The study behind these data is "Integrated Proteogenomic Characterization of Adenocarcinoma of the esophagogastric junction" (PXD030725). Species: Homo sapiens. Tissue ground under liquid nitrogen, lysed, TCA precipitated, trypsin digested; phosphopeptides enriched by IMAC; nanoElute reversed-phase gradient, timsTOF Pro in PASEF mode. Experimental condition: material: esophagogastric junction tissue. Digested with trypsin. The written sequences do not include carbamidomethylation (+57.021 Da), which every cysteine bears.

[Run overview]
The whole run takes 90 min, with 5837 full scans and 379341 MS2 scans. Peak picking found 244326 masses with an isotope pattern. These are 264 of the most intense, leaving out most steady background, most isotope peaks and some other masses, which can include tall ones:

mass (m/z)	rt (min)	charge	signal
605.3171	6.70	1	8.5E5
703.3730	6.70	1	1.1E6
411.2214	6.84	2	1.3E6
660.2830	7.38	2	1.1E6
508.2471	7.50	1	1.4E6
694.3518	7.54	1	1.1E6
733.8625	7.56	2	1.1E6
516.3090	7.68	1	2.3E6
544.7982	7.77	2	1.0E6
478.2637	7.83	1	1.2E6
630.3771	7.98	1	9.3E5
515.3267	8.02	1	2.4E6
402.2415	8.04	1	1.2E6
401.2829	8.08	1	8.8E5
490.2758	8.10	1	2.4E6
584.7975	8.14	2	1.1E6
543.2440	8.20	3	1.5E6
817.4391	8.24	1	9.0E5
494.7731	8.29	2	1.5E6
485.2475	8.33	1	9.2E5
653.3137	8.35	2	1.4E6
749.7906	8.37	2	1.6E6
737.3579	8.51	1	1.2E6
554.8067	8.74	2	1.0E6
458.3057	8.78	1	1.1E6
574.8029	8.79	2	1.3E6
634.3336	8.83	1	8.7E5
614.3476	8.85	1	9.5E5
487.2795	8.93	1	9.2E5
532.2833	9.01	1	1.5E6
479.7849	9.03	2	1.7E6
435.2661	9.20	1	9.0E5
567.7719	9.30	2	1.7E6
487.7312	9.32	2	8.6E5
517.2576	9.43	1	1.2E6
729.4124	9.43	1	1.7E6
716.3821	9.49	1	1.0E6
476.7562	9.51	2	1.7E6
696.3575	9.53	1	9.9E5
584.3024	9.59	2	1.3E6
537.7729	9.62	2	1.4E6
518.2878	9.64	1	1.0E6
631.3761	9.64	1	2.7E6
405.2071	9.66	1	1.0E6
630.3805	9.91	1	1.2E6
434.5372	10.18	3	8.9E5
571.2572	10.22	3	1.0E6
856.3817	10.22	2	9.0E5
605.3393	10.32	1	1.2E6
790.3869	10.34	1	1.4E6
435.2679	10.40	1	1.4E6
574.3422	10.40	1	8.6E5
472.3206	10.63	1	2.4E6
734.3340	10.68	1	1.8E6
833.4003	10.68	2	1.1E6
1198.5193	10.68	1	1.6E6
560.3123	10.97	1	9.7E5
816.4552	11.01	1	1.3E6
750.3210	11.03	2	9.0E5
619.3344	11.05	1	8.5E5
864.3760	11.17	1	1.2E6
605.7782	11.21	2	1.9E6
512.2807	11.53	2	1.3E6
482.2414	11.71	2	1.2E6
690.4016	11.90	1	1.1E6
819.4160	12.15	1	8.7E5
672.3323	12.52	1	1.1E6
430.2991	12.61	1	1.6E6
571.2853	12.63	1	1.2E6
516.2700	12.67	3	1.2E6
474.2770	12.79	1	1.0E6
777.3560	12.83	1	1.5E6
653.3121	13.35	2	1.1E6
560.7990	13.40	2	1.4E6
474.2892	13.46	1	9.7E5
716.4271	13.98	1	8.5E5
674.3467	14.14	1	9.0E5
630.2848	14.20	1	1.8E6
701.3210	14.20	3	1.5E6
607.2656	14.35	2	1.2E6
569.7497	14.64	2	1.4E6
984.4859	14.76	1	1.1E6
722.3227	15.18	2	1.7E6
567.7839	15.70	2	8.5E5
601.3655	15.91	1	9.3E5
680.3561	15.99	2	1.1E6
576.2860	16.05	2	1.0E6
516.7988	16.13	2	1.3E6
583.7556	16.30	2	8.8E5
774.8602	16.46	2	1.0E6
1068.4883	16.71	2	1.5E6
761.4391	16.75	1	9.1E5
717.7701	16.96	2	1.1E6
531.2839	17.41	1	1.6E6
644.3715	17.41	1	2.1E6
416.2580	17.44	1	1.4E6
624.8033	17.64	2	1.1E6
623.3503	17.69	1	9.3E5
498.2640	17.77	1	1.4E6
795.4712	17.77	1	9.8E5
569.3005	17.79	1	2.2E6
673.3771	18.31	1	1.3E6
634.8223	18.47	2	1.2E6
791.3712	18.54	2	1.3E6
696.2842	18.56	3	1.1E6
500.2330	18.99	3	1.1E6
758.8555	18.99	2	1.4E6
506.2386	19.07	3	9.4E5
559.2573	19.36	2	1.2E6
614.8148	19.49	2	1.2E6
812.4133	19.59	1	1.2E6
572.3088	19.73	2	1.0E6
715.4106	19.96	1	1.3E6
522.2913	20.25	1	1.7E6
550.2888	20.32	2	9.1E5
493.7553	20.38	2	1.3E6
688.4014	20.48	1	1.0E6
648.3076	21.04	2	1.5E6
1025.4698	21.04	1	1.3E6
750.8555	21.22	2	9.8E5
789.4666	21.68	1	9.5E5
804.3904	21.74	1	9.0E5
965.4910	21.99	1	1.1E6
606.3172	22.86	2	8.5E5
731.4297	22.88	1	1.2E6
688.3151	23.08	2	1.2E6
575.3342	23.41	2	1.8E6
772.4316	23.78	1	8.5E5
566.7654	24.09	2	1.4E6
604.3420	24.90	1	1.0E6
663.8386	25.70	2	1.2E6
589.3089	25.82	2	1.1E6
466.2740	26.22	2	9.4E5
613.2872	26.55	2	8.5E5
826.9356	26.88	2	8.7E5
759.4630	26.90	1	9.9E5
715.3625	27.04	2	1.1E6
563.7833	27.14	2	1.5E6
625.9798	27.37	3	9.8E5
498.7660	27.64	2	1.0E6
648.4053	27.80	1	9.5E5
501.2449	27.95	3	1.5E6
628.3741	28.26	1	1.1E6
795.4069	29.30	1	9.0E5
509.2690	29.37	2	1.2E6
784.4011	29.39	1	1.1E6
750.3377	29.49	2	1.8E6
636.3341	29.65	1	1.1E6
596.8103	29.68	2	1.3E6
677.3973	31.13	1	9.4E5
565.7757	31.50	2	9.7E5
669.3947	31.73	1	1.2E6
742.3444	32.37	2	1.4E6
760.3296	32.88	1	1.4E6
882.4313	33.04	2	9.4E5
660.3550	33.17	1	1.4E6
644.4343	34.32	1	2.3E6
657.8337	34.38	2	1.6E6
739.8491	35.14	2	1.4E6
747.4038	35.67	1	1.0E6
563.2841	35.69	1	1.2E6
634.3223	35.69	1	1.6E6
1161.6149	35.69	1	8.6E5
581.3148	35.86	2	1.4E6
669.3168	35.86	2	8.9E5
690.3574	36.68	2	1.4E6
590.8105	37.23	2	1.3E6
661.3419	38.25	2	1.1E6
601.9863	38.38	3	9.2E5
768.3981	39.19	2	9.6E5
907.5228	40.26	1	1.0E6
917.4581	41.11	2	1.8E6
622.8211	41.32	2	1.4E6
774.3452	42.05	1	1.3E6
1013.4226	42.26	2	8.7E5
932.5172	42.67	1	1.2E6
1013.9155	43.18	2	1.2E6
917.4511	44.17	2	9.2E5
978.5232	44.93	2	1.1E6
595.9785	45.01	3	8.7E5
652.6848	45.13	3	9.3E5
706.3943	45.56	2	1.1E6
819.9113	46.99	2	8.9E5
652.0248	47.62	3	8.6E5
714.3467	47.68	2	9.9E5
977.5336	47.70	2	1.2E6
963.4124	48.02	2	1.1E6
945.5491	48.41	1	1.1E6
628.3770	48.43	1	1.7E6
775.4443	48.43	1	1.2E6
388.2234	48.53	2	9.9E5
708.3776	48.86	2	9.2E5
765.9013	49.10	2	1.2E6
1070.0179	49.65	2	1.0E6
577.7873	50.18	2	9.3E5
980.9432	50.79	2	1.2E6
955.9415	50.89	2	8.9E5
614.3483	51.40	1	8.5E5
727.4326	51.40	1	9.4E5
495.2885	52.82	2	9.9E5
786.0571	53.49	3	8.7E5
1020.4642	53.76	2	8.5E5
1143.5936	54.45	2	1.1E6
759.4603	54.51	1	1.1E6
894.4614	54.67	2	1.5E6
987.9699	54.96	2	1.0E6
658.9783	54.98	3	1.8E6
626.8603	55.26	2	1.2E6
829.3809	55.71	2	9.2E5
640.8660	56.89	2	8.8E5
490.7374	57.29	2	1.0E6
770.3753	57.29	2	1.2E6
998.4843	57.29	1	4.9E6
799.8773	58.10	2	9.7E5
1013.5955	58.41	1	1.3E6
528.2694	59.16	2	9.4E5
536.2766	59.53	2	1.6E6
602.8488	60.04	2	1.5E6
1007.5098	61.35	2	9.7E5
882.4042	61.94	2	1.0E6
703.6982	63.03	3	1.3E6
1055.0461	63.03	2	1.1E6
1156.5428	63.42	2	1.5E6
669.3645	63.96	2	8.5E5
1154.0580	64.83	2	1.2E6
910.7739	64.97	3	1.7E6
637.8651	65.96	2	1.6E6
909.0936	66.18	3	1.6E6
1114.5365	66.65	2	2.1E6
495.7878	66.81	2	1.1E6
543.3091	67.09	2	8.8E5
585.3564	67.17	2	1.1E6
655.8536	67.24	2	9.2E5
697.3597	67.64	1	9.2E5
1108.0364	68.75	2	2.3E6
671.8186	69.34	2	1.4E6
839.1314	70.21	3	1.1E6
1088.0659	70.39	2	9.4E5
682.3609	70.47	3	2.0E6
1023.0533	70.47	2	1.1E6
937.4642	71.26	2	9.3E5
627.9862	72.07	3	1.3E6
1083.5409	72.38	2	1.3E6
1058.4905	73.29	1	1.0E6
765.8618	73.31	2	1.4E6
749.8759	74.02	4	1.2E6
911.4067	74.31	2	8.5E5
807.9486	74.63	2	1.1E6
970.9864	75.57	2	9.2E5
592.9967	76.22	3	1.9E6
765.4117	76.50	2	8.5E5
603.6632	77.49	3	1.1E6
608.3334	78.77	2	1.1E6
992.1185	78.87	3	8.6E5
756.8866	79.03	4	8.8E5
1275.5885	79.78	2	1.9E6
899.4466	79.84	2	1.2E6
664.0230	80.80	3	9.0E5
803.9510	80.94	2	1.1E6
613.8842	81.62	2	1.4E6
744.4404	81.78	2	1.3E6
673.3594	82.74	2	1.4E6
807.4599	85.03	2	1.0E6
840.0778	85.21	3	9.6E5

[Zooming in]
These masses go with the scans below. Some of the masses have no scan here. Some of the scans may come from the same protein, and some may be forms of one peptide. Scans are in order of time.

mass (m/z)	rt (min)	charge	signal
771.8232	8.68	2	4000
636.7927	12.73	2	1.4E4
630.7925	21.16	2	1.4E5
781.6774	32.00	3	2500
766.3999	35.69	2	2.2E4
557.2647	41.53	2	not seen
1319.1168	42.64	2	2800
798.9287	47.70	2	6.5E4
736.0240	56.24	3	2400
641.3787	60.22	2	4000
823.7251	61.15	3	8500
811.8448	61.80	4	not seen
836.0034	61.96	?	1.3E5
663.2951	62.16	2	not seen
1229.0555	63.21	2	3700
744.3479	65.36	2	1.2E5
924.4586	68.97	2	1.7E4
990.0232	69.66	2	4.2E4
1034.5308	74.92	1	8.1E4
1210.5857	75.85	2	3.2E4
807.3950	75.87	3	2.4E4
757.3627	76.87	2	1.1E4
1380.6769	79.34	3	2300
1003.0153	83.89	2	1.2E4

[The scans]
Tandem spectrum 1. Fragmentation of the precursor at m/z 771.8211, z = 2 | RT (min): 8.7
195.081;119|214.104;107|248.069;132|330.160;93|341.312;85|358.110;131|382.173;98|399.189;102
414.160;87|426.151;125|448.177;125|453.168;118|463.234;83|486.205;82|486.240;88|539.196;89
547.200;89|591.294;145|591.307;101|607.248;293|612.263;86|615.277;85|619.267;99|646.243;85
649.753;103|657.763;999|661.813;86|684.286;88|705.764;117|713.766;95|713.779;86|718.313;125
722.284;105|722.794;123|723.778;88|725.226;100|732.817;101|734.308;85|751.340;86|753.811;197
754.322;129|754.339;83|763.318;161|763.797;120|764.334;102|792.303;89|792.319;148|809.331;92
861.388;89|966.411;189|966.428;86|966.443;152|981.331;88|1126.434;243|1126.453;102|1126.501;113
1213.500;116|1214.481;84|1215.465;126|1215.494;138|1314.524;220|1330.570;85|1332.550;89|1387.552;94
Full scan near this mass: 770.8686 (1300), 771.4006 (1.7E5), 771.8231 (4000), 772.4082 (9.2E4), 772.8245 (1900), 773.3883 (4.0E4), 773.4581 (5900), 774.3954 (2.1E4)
Labelled peaks:
330.160,b3
399.189,b4-H2O
426.151,int CGAH
463.234,y4
591.294,y6
607.248,y11²⁺
646.243,b6-H2O
657.763,y12²⁺
713.779,y13-NH3²⁺
722.284,y13²⁺
751.340,y7
763.318,precursor-NH3²⁺
792.319,b7
966.428,y9
1126.453,y10
1213.500,y11
1314.524,y12
1330.570,b12
1387.552,b13
Leading candidate: VETSCSQCGAHLGH [0.99]

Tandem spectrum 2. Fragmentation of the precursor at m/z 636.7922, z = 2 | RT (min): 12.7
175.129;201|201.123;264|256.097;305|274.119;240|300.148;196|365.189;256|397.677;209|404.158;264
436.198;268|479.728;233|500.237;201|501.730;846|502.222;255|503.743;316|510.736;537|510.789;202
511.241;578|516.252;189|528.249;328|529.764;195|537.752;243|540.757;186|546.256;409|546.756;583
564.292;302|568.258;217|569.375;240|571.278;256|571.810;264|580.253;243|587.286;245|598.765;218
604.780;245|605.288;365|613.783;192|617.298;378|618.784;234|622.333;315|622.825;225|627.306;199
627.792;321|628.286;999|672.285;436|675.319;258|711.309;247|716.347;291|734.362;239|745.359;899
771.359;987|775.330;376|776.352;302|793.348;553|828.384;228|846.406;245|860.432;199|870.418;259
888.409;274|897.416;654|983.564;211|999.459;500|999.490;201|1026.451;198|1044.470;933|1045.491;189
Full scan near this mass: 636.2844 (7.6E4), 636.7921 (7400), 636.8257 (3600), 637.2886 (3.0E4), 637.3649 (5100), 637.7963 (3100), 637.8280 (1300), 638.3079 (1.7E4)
Labelled peaks:
274.119,b2
500.237,y8²⁺
502.222,b4
580.253,y9²⁺
627.792,precursor-H2O²⁺
628.286,precursor-NH3²⁺
672.285,y5
771.359,y6
870.418,y7
999.459,y8
Leading candidate: LCEVVEHACR [0.99]

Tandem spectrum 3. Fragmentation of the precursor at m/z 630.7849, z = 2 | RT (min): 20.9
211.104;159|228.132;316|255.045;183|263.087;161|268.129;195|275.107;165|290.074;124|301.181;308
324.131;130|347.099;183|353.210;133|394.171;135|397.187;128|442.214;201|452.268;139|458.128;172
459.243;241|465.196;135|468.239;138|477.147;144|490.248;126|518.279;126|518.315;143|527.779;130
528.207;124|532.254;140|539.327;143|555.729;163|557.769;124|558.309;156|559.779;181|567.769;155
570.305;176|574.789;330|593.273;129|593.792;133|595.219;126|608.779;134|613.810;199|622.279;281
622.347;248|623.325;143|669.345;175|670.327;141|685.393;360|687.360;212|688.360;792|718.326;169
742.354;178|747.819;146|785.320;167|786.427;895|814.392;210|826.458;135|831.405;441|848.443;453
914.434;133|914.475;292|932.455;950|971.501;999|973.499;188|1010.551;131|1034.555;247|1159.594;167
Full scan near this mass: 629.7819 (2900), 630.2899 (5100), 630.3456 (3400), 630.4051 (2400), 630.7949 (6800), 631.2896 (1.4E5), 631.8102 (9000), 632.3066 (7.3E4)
Labelled peaks:
290.074,b2
347.099,b3
442.214,y3-NH3
458.128,b4-NH3
459.243,y3
558.309,y4
622.279,precursor-NH3²⁺
669.345,y5-H2O
670.327,y5-NH3
687.360,y5
785.320,b7-NH3
786.427,y6
914.475,y7
971.501,y8
Leading candidate: CEGQVEVHFR [0.99]

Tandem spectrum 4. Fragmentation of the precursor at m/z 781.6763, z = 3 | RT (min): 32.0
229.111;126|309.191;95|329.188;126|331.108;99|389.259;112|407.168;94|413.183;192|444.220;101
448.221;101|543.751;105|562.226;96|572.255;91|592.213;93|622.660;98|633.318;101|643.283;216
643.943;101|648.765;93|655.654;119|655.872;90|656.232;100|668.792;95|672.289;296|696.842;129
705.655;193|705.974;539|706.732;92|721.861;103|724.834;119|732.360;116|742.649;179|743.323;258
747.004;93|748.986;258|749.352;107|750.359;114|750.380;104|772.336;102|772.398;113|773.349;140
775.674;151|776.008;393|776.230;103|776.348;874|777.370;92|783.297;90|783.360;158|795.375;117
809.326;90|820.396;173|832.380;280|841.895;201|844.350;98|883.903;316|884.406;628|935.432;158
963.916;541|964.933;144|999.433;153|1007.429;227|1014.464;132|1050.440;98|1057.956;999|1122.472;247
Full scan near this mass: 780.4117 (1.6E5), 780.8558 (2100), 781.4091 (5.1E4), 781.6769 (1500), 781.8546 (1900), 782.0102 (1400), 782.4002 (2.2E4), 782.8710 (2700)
Compared with scan 1, the neutral mass is about 800.38 Da heavier. Shifted by that mass, divided by the ion's charge: scan 1's y11²⁺ to 1007.429 (y18²⁺ here), y12²⁺ to 1057.956 (y19²⁺ here), y13²⁺ to 1122.472 (y20²⁺ here).
Labelled peaks:
329.188,y3
444.220,y4
775.674,precursor-H2O³⁺
776.008,precursor-NH3³⁺
776.348,y14²⁺
883.903,y16²⁺
884.406,y16²⁺ isotope
963.916,y17²⁺
1007.429,y18²⁺
1057.956,y19²⁺
1122.472,y20²⁺
Leading candidate: VETSCSQCGAHLGHIFDDGPR [0.90]

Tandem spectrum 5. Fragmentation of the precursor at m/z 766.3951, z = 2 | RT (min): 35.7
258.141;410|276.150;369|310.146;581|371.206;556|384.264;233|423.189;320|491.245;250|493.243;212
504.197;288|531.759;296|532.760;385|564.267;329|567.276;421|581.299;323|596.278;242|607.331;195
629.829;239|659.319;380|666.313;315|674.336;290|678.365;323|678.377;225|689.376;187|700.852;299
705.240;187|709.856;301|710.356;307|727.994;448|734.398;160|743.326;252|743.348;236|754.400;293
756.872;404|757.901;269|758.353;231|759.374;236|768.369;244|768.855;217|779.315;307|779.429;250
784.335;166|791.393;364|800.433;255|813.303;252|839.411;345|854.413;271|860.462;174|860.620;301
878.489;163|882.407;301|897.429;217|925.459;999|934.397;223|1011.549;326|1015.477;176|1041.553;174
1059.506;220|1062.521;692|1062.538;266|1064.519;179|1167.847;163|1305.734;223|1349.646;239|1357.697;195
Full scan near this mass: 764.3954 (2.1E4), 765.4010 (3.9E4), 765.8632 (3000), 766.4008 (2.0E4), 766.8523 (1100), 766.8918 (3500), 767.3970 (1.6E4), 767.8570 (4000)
Labelled peaks:
258.141,y2-H2O
371.206,b3
491.245,y4
531.759,y9²⁺
581.299,y10²⁺
607.331,b5
674.336,y11²⁺
678.377,b6
700.852,y12-H2O²⁺
709.856,y12²⁺
710.356,y12²⁺ isotope
779.429,b7
854.413,y7
860.462,b8-H2O
878.489,b8
925.459,y8
1041.553,b9
1062.521,y9
Leading candidate: LAWVHATVYSQEK [0.99]

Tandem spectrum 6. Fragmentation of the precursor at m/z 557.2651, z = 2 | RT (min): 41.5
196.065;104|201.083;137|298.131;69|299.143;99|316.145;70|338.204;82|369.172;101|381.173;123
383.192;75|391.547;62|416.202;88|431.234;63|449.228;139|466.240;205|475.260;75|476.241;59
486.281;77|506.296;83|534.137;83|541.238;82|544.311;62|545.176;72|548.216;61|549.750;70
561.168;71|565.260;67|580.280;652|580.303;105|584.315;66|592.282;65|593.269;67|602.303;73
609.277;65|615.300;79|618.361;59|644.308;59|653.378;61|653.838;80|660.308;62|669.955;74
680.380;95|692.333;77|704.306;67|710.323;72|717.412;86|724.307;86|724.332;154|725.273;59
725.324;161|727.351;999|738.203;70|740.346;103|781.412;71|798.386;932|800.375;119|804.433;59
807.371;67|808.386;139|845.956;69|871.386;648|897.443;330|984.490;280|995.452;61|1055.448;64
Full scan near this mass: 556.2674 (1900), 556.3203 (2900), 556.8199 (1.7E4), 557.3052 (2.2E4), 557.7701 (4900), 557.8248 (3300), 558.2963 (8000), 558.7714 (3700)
Labelled peaks:
316.145,b3
369.172,b4-H2O
449.228,y8²⁺
466.240,y4
580.280,y5
710.323,y6-NH3
727.351,y6
798.386,y7
897.443,y8
984.490,y9
Leading candidate: ESVAFNFGSR [0.99]

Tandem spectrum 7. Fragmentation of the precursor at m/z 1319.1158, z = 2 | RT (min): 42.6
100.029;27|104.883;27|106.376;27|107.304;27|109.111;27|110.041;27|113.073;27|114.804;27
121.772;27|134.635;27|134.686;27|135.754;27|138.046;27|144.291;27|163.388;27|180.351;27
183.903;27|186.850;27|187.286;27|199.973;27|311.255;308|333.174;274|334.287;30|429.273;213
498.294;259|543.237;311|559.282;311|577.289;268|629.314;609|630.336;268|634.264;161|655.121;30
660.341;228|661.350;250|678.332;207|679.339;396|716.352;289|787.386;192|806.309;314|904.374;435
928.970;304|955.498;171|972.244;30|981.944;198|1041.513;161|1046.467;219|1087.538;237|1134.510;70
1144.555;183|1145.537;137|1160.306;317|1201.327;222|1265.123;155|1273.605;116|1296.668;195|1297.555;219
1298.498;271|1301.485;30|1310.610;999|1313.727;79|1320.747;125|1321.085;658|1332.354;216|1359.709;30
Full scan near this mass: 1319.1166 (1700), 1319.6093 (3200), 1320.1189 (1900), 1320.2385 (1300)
Labelled peaks:
333.174,y3
559.282,b6-H2O
577.289,b6
629.314,y6
660.341,b7-H2O
678.332,b7
716.352,y7
787.386,y8
1087.538,y12
1144.555,y13
1273.605,y14
1310.610,precursor-NH3²⁺
Leading candidate: SAALSFTPADSSGTAEGGSGVASPAQADK [0.90]

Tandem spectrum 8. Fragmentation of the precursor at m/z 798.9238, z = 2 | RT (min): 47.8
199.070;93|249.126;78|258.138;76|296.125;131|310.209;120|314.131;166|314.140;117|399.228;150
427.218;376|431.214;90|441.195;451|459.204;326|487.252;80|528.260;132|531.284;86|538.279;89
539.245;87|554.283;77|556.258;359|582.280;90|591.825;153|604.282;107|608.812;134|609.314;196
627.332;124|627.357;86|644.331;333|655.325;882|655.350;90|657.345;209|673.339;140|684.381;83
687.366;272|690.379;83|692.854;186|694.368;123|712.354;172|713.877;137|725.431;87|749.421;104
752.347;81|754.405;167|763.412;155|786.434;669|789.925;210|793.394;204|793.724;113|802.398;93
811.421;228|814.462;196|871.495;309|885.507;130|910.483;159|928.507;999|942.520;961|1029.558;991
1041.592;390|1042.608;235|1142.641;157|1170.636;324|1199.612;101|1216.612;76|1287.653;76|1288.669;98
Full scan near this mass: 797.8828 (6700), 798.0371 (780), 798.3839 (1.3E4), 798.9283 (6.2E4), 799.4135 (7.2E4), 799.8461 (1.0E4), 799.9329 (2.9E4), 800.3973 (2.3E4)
Labelled peaks:
296.125,b3-H2O
314.131,b3
427.218,b4
459.204,int SEIE
487.252,y4
556.258,b5
627.332,a6
655.325,b6
687.366,y6
712.354,b7
786.434,y7
789.925,precursor-H2O²⁺
793.394,b8-H2O
811.421,b8
885.507,y8
910.483,b9
942.520,y9
1041.592,y10
1170.636,y11
Leading candidate: PSEIEVGVVTVENPK [0.99]

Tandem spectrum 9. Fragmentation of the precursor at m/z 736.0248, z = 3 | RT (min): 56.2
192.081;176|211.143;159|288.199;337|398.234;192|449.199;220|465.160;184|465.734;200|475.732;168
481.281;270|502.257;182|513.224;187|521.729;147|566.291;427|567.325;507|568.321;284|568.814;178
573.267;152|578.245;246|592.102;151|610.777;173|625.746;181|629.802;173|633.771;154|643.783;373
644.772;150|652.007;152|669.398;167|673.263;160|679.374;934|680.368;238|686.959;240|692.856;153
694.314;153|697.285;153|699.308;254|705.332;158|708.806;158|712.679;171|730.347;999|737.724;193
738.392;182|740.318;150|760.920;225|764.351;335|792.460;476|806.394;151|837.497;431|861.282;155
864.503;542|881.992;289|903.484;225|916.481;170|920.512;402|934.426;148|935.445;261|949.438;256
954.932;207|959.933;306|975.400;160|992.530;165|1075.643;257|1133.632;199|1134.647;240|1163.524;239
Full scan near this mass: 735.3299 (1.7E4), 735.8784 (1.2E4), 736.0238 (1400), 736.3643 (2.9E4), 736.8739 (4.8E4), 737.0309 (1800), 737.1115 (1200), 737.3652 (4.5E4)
Labelled peaks:
288.199,y2
513.224,b9²⁺
566.291,y4
578.245,b10-NH3²⁺
643.783,b11²⁺
679.374,y5
699.308,b12-NH3²⁺
730.347,precursor-NH3³⁺
764.351,b13²⁺
792.460,y6
903.484,y7-NH3
920.512,y7
959.933,b16²⁺
Leading candidate: AHDQKVEGCFNQLLYDIR [0.90]

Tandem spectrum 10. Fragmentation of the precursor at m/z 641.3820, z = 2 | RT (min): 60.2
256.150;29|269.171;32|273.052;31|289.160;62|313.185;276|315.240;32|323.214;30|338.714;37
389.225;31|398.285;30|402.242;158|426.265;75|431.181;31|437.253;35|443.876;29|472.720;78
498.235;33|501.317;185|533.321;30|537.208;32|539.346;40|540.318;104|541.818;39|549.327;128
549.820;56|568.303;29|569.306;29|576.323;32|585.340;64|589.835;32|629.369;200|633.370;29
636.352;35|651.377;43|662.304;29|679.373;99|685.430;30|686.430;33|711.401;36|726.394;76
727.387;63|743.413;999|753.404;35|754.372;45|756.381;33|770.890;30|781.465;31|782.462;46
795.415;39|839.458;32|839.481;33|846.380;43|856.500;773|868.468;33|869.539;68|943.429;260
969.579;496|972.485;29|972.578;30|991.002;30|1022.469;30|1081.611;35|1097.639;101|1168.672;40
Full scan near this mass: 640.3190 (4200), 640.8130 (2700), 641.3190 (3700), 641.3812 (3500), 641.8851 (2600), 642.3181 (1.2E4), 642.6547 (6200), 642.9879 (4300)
Labelled peaks:
289.160,y2
313.185,b3
402.242,y3
426.265,b4
501.317,y4
539.346,b5
549.327,y9²⁺
576.323,y10-NH3²⁺
629.369,y5
726.394,y6-NH3
743.413,y6
781.465,b7
839.481,y7-NH3
856.500,y7
969.579,y8
1097.639,y9
1168.672,y10
Leading candidate: LAQLLNQVLNR [0.99]

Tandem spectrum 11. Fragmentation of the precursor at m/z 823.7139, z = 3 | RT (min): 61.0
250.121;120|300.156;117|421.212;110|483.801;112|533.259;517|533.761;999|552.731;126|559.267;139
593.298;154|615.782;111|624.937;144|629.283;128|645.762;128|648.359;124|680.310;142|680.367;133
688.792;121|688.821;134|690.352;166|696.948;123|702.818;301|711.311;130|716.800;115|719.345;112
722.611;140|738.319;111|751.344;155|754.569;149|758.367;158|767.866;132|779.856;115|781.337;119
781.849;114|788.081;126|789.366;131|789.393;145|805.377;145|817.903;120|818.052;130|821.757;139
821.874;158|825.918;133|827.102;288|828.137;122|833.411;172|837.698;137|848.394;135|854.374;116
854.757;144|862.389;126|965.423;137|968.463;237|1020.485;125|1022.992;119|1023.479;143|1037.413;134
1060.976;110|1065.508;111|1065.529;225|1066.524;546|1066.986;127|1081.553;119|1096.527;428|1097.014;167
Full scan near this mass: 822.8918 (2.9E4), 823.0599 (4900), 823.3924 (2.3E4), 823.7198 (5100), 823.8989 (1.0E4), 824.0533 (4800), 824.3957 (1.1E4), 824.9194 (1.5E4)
Labelled peaks:
250.121,a2
533.259,y9²⁺
702.818,b12²⁺
751.344,b13²⁺
779.856,b14²⁺
818.052,precursor-NH3³⁺
968.463,y8
1022.992,y18²⁺
1065.529,y9
1096.527,y19²⁺
Leading candidate: NYFGPVHSMEELPGYEETLTR [0.90]

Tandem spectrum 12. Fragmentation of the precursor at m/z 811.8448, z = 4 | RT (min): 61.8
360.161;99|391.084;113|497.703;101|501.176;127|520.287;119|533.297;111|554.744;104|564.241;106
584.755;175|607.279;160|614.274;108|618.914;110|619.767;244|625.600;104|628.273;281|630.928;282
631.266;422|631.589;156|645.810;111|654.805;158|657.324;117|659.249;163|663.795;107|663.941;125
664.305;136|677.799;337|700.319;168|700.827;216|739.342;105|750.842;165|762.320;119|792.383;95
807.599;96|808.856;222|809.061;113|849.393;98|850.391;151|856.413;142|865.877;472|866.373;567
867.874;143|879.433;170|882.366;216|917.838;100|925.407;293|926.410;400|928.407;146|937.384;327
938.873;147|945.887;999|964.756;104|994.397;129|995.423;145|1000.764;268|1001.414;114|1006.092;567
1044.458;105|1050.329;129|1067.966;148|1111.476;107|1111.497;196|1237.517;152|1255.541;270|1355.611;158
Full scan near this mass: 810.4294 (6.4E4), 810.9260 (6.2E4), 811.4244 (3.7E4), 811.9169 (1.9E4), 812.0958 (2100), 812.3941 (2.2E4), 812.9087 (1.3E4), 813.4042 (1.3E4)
Labelled peaks:
360.161,b3
533.297,y4
584.755,b10²⁺
607.279,y10²⁺
628.273,b11²⁺
630.928,y15³⁺
631.266,y15³⁺ isotope
663.941,y16³⁺
677.799,b12²⁺
700.319,y11²⁺
700.827,y11²⁺ isotope
739.342,b6
750.842,y12²⁺
807.599,precursor-NH3⁴⁺
856.413,y7
865.877,y14²⁺
866.373,y14²⁺ isotope
925.407,b8
937.384,y15-NH3²⁺
945.887,y15²⁺
995.423,y16²⁺
1006.092,y25³⁺
1111.497,b9
1237.517,b11-H2O
1255.541,b11
Leading candidate: VEMLEHGEWGSVCDDTWDLEDAHVVCR [0.99]

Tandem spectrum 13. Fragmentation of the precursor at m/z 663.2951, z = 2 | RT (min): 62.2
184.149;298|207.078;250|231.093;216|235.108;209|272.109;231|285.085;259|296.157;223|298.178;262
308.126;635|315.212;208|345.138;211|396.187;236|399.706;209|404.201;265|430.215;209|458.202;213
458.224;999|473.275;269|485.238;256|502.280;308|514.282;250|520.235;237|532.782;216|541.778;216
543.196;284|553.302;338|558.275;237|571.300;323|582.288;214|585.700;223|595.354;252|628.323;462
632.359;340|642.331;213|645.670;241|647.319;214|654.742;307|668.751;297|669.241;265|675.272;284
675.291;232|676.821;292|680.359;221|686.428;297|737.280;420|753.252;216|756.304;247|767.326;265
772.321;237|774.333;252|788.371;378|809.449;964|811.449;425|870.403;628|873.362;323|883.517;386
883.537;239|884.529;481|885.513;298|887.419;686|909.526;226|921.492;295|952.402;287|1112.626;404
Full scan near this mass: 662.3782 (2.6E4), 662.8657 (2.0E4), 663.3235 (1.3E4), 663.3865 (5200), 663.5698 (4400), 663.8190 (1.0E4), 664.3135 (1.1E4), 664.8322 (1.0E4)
Labelled peaks:
207.078,y2
308.126,y3
345.138,int TEN
458.224,b4
520.235,y5-H2O
553.302,b5-H2O
571.300,b5
628.323,b6
737.280,y7-H2O
788.371,b7
870.403,b8-NH3
887.419,b8
Leading candidate: ITENIGCVMTGM [0.99]

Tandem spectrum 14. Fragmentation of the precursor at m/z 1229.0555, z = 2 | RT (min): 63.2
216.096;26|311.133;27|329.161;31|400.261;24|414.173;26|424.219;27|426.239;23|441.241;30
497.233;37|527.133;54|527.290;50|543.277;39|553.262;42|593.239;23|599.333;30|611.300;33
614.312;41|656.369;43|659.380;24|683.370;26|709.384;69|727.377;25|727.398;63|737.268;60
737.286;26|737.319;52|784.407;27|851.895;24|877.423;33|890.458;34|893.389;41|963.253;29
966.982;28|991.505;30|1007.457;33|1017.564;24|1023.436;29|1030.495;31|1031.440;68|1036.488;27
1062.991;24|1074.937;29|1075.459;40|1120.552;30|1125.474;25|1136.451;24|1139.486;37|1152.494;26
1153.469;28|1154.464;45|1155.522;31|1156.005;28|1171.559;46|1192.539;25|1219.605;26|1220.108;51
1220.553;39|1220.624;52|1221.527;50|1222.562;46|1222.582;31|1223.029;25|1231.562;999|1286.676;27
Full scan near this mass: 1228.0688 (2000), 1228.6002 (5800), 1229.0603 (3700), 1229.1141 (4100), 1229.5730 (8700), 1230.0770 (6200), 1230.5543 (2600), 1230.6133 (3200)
Labelled peaks:
527.133,y4
611.300,b6-NH3
709.384,b7-H2O
727.398,b7
737.286,y6
890.458,b8
893.389,y7
991.505,b9
1136.451,y9-NH3
1153.469,y9
1220.553,precursor-NH3²⁺
Leading candidate: IADISQVYTQNAEMRPLGCCM [0.85]; other [0.15]

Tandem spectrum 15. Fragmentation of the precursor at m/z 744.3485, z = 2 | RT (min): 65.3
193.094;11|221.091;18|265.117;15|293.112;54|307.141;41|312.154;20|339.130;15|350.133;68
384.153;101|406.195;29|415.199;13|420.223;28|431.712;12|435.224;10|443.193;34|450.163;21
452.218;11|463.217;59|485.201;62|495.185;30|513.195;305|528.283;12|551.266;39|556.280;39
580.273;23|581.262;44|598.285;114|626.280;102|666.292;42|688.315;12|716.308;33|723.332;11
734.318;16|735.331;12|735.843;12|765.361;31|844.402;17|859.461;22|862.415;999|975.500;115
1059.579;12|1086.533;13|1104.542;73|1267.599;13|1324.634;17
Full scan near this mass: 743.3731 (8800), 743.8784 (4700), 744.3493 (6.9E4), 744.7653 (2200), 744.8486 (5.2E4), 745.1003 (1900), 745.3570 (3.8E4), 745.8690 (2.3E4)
Labelled peaks:
193.094,a2
221.091,b2
265.117,int YE-CO
293.112,int YE
307.141,y2
312.154,int PVD
350.133,int GYE
384.153,b3
406.195,int YEI
420.223,y3
431.712,y7²⁺
443.193,int PVDM
463.217,int GYEI
485.201,a4
495.185,b4-H2O
513.195,b4
551.266,y4
556.280,int PVDML
598.285,a5
626.280,b5
666.292,y5
716.308,int PVDMLC
723.332,b6
735.331,precursor-H2O²⁺
735.843,precursor-NH3²⁺
765.361,y6
844.402,y7-H2O
862.415,y7
975.500,y8
1086.533,y9-H2O
1104.542,y9
1267.599,y10
1324.634,y11
Leading candidate: YGYEIPVDMLCK [0.99]

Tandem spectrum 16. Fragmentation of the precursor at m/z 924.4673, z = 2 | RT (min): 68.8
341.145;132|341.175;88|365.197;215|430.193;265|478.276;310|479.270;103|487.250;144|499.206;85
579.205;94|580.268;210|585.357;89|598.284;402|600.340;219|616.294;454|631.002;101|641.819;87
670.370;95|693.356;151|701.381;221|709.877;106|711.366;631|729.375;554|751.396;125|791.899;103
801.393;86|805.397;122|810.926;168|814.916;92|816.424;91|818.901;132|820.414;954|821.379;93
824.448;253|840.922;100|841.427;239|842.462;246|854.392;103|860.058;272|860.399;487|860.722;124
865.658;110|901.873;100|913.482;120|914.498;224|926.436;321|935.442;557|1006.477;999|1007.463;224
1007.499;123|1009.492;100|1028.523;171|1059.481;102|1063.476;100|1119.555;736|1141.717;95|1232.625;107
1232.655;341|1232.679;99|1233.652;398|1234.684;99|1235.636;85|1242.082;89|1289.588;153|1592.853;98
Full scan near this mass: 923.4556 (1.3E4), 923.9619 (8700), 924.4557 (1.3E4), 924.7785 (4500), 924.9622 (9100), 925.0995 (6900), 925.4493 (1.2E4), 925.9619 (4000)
Labelled peaks:
430.193,b4
598.284,b6-H2O
616.294,b6
701.381,a7
709.877,y12²⁺
711.366,b7-H2O
729.375,b7
751.396,y13-H2O²⁺
820.414,y6
824.448,b8-H2O
842.462,b8
935.442,y7
1006.477,y8
1028.523,b10
1119.555,y9
1232.655,y10
1233.652,y10 isotope
Leading candidate: EQATSVLLADPCFQLR [0.90]

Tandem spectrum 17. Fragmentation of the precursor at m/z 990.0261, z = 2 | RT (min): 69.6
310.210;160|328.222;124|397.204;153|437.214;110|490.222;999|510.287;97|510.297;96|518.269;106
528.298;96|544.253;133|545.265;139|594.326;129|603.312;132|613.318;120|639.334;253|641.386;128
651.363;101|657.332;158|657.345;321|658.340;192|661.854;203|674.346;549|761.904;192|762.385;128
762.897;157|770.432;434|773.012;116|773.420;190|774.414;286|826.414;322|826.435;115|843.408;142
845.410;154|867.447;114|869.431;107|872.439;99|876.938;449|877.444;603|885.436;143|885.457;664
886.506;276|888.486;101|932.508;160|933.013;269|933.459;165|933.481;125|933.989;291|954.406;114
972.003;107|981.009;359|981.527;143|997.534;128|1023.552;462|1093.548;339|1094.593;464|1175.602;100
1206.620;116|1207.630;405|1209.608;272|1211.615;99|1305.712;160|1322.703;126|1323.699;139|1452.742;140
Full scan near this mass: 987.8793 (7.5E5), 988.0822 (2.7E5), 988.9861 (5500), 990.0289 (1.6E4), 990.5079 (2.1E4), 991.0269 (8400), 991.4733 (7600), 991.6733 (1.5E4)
Labelled peaks:
310.210,b3-H2O
328.222,b3
437.214,int IDAH
490.222,y4
510.297,b5-H2O
528.298,b5
603.312,y5
639.334,b6-H2O
657.332,y6-NH3
657.345,b6
661.854,y12²⁺
674.346,y6
761.904,y14²⁺
770.432,b7
773.420,y7
826.414,y15²⁺
867.447,b8-H2O
876.938,y16²⁺
877.444,y16²⁺ isotope
885.457,b8
886.506,y8
933.481,y17²⁺
981.009,precursor-H2O²⁺
981.527,precursor-NH3²⁺
1023.552,y9
1093.548,b10
1094.593,y10
1206.620,b11
1209.608,y11
1305.712,b12
1322.703,y12
1323.699,y12 isotope
Leading candidate: ILTEAEIDAHLVALAERD [0.99]

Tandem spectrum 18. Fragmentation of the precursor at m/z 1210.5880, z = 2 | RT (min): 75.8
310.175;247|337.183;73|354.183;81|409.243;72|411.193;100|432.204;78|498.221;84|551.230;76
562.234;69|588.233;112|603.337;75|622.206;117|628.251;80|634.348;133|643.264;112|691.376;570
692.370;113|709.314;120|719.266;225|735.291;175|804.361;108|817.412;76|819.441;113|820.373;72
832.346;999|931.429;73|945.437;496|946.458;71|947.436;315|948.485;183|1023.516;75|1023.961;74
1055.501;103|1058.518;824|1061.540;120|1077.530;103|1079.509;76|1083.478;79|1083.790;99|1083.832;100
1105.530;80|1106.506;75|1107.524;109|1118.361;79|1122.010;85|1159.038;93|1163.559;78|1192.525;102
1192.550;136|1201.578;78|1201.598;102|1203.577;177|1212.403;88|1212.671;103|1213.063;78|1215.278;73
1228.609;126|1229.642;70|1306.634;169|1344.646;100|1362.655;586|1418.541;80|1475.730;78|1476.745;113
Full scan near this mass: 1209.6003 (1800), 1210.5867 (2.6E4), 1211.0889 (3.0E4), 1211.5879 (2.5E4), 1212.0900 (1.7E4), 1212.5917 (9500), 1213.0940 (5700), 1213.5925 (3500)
Labelled peaks:
310.175,y2
409.243,y3
588.233,b5
634.348,y5
691.376,y6
719.266,b6
819.441,y7
832.346,b7
945.437,b8
948.485,y8
1058.518,b9
1077.530,y9
1105.530,y19²⁺
1192.550,y10
1201.578,precursor-H2O²⁺
1228.609,b11
1344.646,y12-H2O
1362.655,y12
1475.730,y13
1476.745,y13 isotope
Leading candidate: PLGCCMILIGIDEEQGPQVYK [0.99]

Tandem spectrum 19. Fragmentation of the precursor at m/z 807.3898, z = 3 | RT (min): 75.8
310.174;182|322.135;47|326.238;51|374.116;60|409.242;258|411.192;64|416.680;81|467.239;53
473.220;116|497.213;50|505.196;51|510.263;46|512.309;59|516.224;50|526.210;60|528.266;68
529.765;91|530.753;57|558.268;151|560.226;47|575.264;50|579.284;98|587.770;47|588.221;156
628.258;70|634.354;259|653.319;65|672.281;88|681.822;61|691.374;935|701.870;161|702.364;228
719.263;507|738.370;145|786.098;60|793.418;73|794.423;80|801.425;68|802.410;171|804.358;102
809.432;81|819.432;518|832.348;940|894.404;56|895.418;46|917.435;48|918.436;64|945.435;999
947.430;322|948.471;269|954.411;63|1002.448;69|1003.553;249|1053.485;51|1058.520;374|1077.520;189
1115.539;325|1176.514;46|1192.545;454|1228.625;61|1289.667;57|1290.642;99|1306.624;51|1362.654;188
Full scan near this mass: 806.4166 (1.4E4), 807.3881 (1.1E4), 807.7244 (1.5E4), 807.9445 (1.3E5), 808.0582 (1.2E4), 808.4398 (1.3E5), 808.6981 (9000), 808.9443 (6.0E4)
The same neutral mass as scan 18, in a different charge state and at about the same time. Shared peaks include scan 18's y3, y5, y6, y7, y8, y9, y10 and y12.
Labelled peaks:
310.174,y2
374.116,int DEE
409.242,y3
530.753,y9-NH3²⁺
560.226,a5
587.770,y10-H2O²⁺
588.221,b5
634.354,y5
653.319,y11²⁺
681.822,y12²⁺
691.374,y6
719.263,b6
738.370,y13²⁺
802.410,y7-NH3
804.358,a7
819.432,y7
832.348,b7
917.435,a8
945.435,b8
948.471,y8
1058.520,b9
1077.520,y9
1115.539,b10
1192.545,y10
1228.625,b11
1362.654,y12
Leading candidate: PLGCCMILIGIDEEQGPQVYK [0.99]

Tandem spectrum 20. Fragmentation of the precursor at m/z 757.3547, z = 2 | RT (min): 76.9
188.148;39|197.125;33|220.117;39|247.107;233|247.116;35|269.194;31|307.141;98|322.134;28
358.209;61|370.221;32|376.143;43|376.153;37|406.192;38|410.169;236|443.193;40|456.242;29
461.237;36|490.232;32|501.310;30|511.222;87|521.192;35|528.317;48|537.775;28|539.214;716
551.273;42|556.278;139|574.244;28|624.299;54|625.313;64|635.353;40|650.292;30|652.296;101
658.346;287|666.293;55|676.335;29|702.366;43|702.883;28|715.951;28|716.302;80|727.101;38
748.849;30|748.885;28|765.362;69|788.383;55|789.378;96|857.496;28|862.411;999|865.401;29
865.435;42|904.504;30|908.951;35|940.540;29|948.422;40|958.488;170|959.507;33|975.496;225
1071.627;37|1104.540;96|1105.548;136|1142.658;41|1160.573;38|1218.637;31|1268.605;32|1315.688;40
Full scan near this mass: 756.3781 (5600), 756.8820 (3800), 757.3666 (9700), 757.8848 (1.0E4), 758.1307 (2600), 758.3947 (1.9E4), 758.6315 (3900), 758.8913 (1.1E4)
Compared with scan 15, the neutral mass is about 26.01 Da heavier. Recurring here: scan 15's y2, y5, y6, y7, y8 and y9. Moved by the same mass: scan 15's b2 to 247.107, b3 to 410.169, b4 to 539.214, b5 to 652.296.
Labelled peaks:
247.107,b2
307.141,y2
410.169,b3
443.193,int PVDM
539.214,b4
556.278,int PVDML
624.299,a5
652.296,b5
666.293,y5
765.362,y6
862.411,y7
975.496,y8
1104.540,y9
Leading candidate: (+26)-YGYEIPVDMLCK [0.90]

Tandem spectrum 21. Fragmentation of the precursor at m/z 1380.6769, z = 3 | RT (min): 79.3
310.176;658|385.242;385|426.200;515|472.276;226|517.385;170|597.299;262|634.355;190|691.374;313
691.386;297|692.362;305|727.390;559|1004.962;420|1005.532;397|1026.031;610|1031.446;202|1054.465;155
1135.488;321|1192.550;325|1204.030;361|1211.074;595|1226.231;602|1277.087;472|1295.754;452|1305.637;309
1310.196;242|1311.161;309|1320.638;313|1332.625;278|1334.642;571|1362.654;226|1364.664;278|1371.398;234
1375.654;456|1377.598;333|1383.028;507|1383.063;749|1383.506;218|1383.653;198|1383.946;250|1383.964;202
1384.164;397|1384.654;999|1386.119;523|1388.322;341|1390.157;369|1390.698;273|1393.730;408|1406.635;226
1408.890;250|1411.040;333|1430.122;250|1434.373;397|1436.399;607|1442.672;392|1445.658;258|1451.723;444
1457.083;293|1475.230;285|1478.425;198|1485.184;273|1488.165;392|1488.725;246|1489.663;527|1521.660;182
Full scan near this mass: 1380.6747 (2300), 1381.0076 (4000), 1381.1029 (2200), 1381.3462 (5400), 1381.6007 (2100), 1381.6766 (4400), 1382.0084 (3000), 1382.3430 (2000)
Against scan 18, the neutral mass is about 1719.85 Da heavier. Shared peaks include scan 18's y2, y5, y6, y10 and y12.
Labelled peaks:
310.176,y2
634.355,y5
691.374,y6
1192.550,y10
1305.637,y11
1362.654,y12
Leading candidate: IADISQVYTQNAEMRPLGCCMILIGIDEEQGPQVYK [0.60]; other [0.40]

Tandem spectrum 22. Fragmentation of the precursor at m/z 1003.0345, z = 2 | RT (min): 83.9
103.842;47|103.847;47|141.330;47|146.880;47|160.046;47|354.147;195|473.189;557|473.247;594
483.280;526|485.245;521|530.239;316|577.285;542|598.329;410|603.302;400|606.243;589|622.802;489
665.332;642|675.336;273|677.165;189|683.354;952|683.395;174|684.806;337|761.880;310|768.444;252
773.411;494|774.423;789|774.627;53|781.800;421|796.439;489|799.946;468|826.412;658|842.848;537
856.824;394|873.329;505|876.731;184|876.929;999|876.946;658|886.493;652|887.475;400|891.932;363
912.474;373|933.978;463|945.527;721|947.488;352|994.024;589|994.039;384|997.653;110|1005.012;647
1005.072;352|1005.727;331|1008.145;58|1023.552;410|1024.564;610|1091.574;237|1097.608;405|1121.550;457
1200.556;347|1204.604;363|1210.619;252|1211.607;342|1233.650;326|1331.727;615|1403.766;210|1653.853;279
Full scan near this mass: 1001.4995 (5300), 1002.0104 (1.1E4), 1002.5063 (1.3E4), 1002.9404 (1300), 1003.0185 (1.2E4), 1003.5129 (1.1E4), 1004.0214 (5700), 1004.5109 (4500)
Against scan 17, this peptide measures about 26.02 Da heavier. Recurring here: scan 17's y5, y7, y8, y9, y15²⁺ and y16²⁺. Shifted by that mass: that scan's b6 to 683.354, b7 to 796.439, b12 to 1331.727.
Labelled peaks:
473.189,y4-NH3
483.280,b4
603.302,y5
683.354,b6
761.880,y14²⁺
768.444,a7
773.411,y7
796.439,b7
826.412,y15²⁺
876.946,y16²⁺
886.493,y8
994.024,precursor-H2O²⁺
1023.552,y9
1331.727,b12
Leading candidate: (+26)-ILTEAEIDAHLVALAERD [0.90]

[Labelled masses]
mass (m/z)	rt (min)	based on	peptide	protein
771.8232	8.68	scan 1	VETSCSQCGAHLGH	MSRB3
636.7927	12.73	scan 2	LCEVVEHACR	CD6
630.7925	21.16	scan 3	CEGQVEVHFR	CD6
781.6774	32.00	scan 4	VETSCSQCGAHLGHIFDDGPR	MSRB3
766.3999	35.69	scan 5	LAWVHATVYSQEK	RNF123
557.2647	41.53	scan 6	ESVAFNFGSR	RNF123
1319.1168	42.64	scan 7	SAALSFTPADSSGTAEGGSGVASPAQADK	MSRB3
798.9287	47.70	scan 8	PSEIEVGVVTVENPK	PSMA6
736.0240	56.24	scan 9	AHDQKVEGCFNQLLYDIR	TSPAN1
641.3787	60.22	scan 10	LAQLLNQVLNR	RNF123
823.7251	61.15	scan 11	NYFGPVHSMEELPGYEETLTR	RNF123
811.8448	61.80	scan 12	VEMLEHGEWGSVCDDTWDLEDAHVVCR	CD6
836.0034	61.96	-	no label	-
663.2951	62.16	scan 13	ITENIGCVMTGM	PSMA6
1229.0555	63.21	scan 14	IADISQVYTQNAEMRPLGCCM	PSMA6
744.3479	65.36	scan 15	YGYEIPVDMLCK	PSMA6
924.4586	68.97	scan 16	EQATSVLLADPCFQLR	RNF123
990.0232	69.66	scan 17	ILTEAEIDAHLVALAERD	PSMA6
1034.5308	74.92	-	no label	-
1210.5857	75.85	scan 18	PLGCCMILIGIDEEQGPQVYK	PSMA6
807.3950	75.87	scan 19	PLGCCMILIGIDEEQGPQVYK	PSMA6
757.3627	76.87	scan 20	(+26)-YGYEIPVDMLCK	PSMA6
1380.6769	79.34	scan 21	IADISQVYTQNAEMRPLGCCMILIGIDEEQGPQVYK (uncertain)	PSMA6, if the peptide is right
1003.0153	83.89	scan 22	(+26)-ILTEAEIDAHLVALAERD	PSMA6

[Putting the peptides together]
- Scans 1, 4 and 7: 3 peptides of Methionine-R-sulfoxide reductase B3 (MSRB3, Q8IXL7). These scans cover residues 131-151 and 161-189 of its 192 residues.
- Scans 2, 3 and 12: 3 peptides of T-cell differentiation antigen CD6 (CD6, P30203). These scans cover residues 136-145, 174-200 and 274-283 of its 668 residues.
- Scans 5, 6, 10, 11 and 16: 5 peptides of E3 ubiquitin-protein ligase RNF123 (RNF123, Q5XPI4). These scans cover residues 243-252, 822-834, 879-899, 1111-1121 and 1169-1184 of its 1314 residues.
- Scans 8, 13, 14, 15, 17, 18, 19, 20 and 22: 6 peptides of Proteasome subunit alpha type-6 (PSMA6, P60900). These scans cover residues 72-83, 105-116, 118-153, 212-226 and 229-246 of its 246 residues. Scan 21 may belong here too.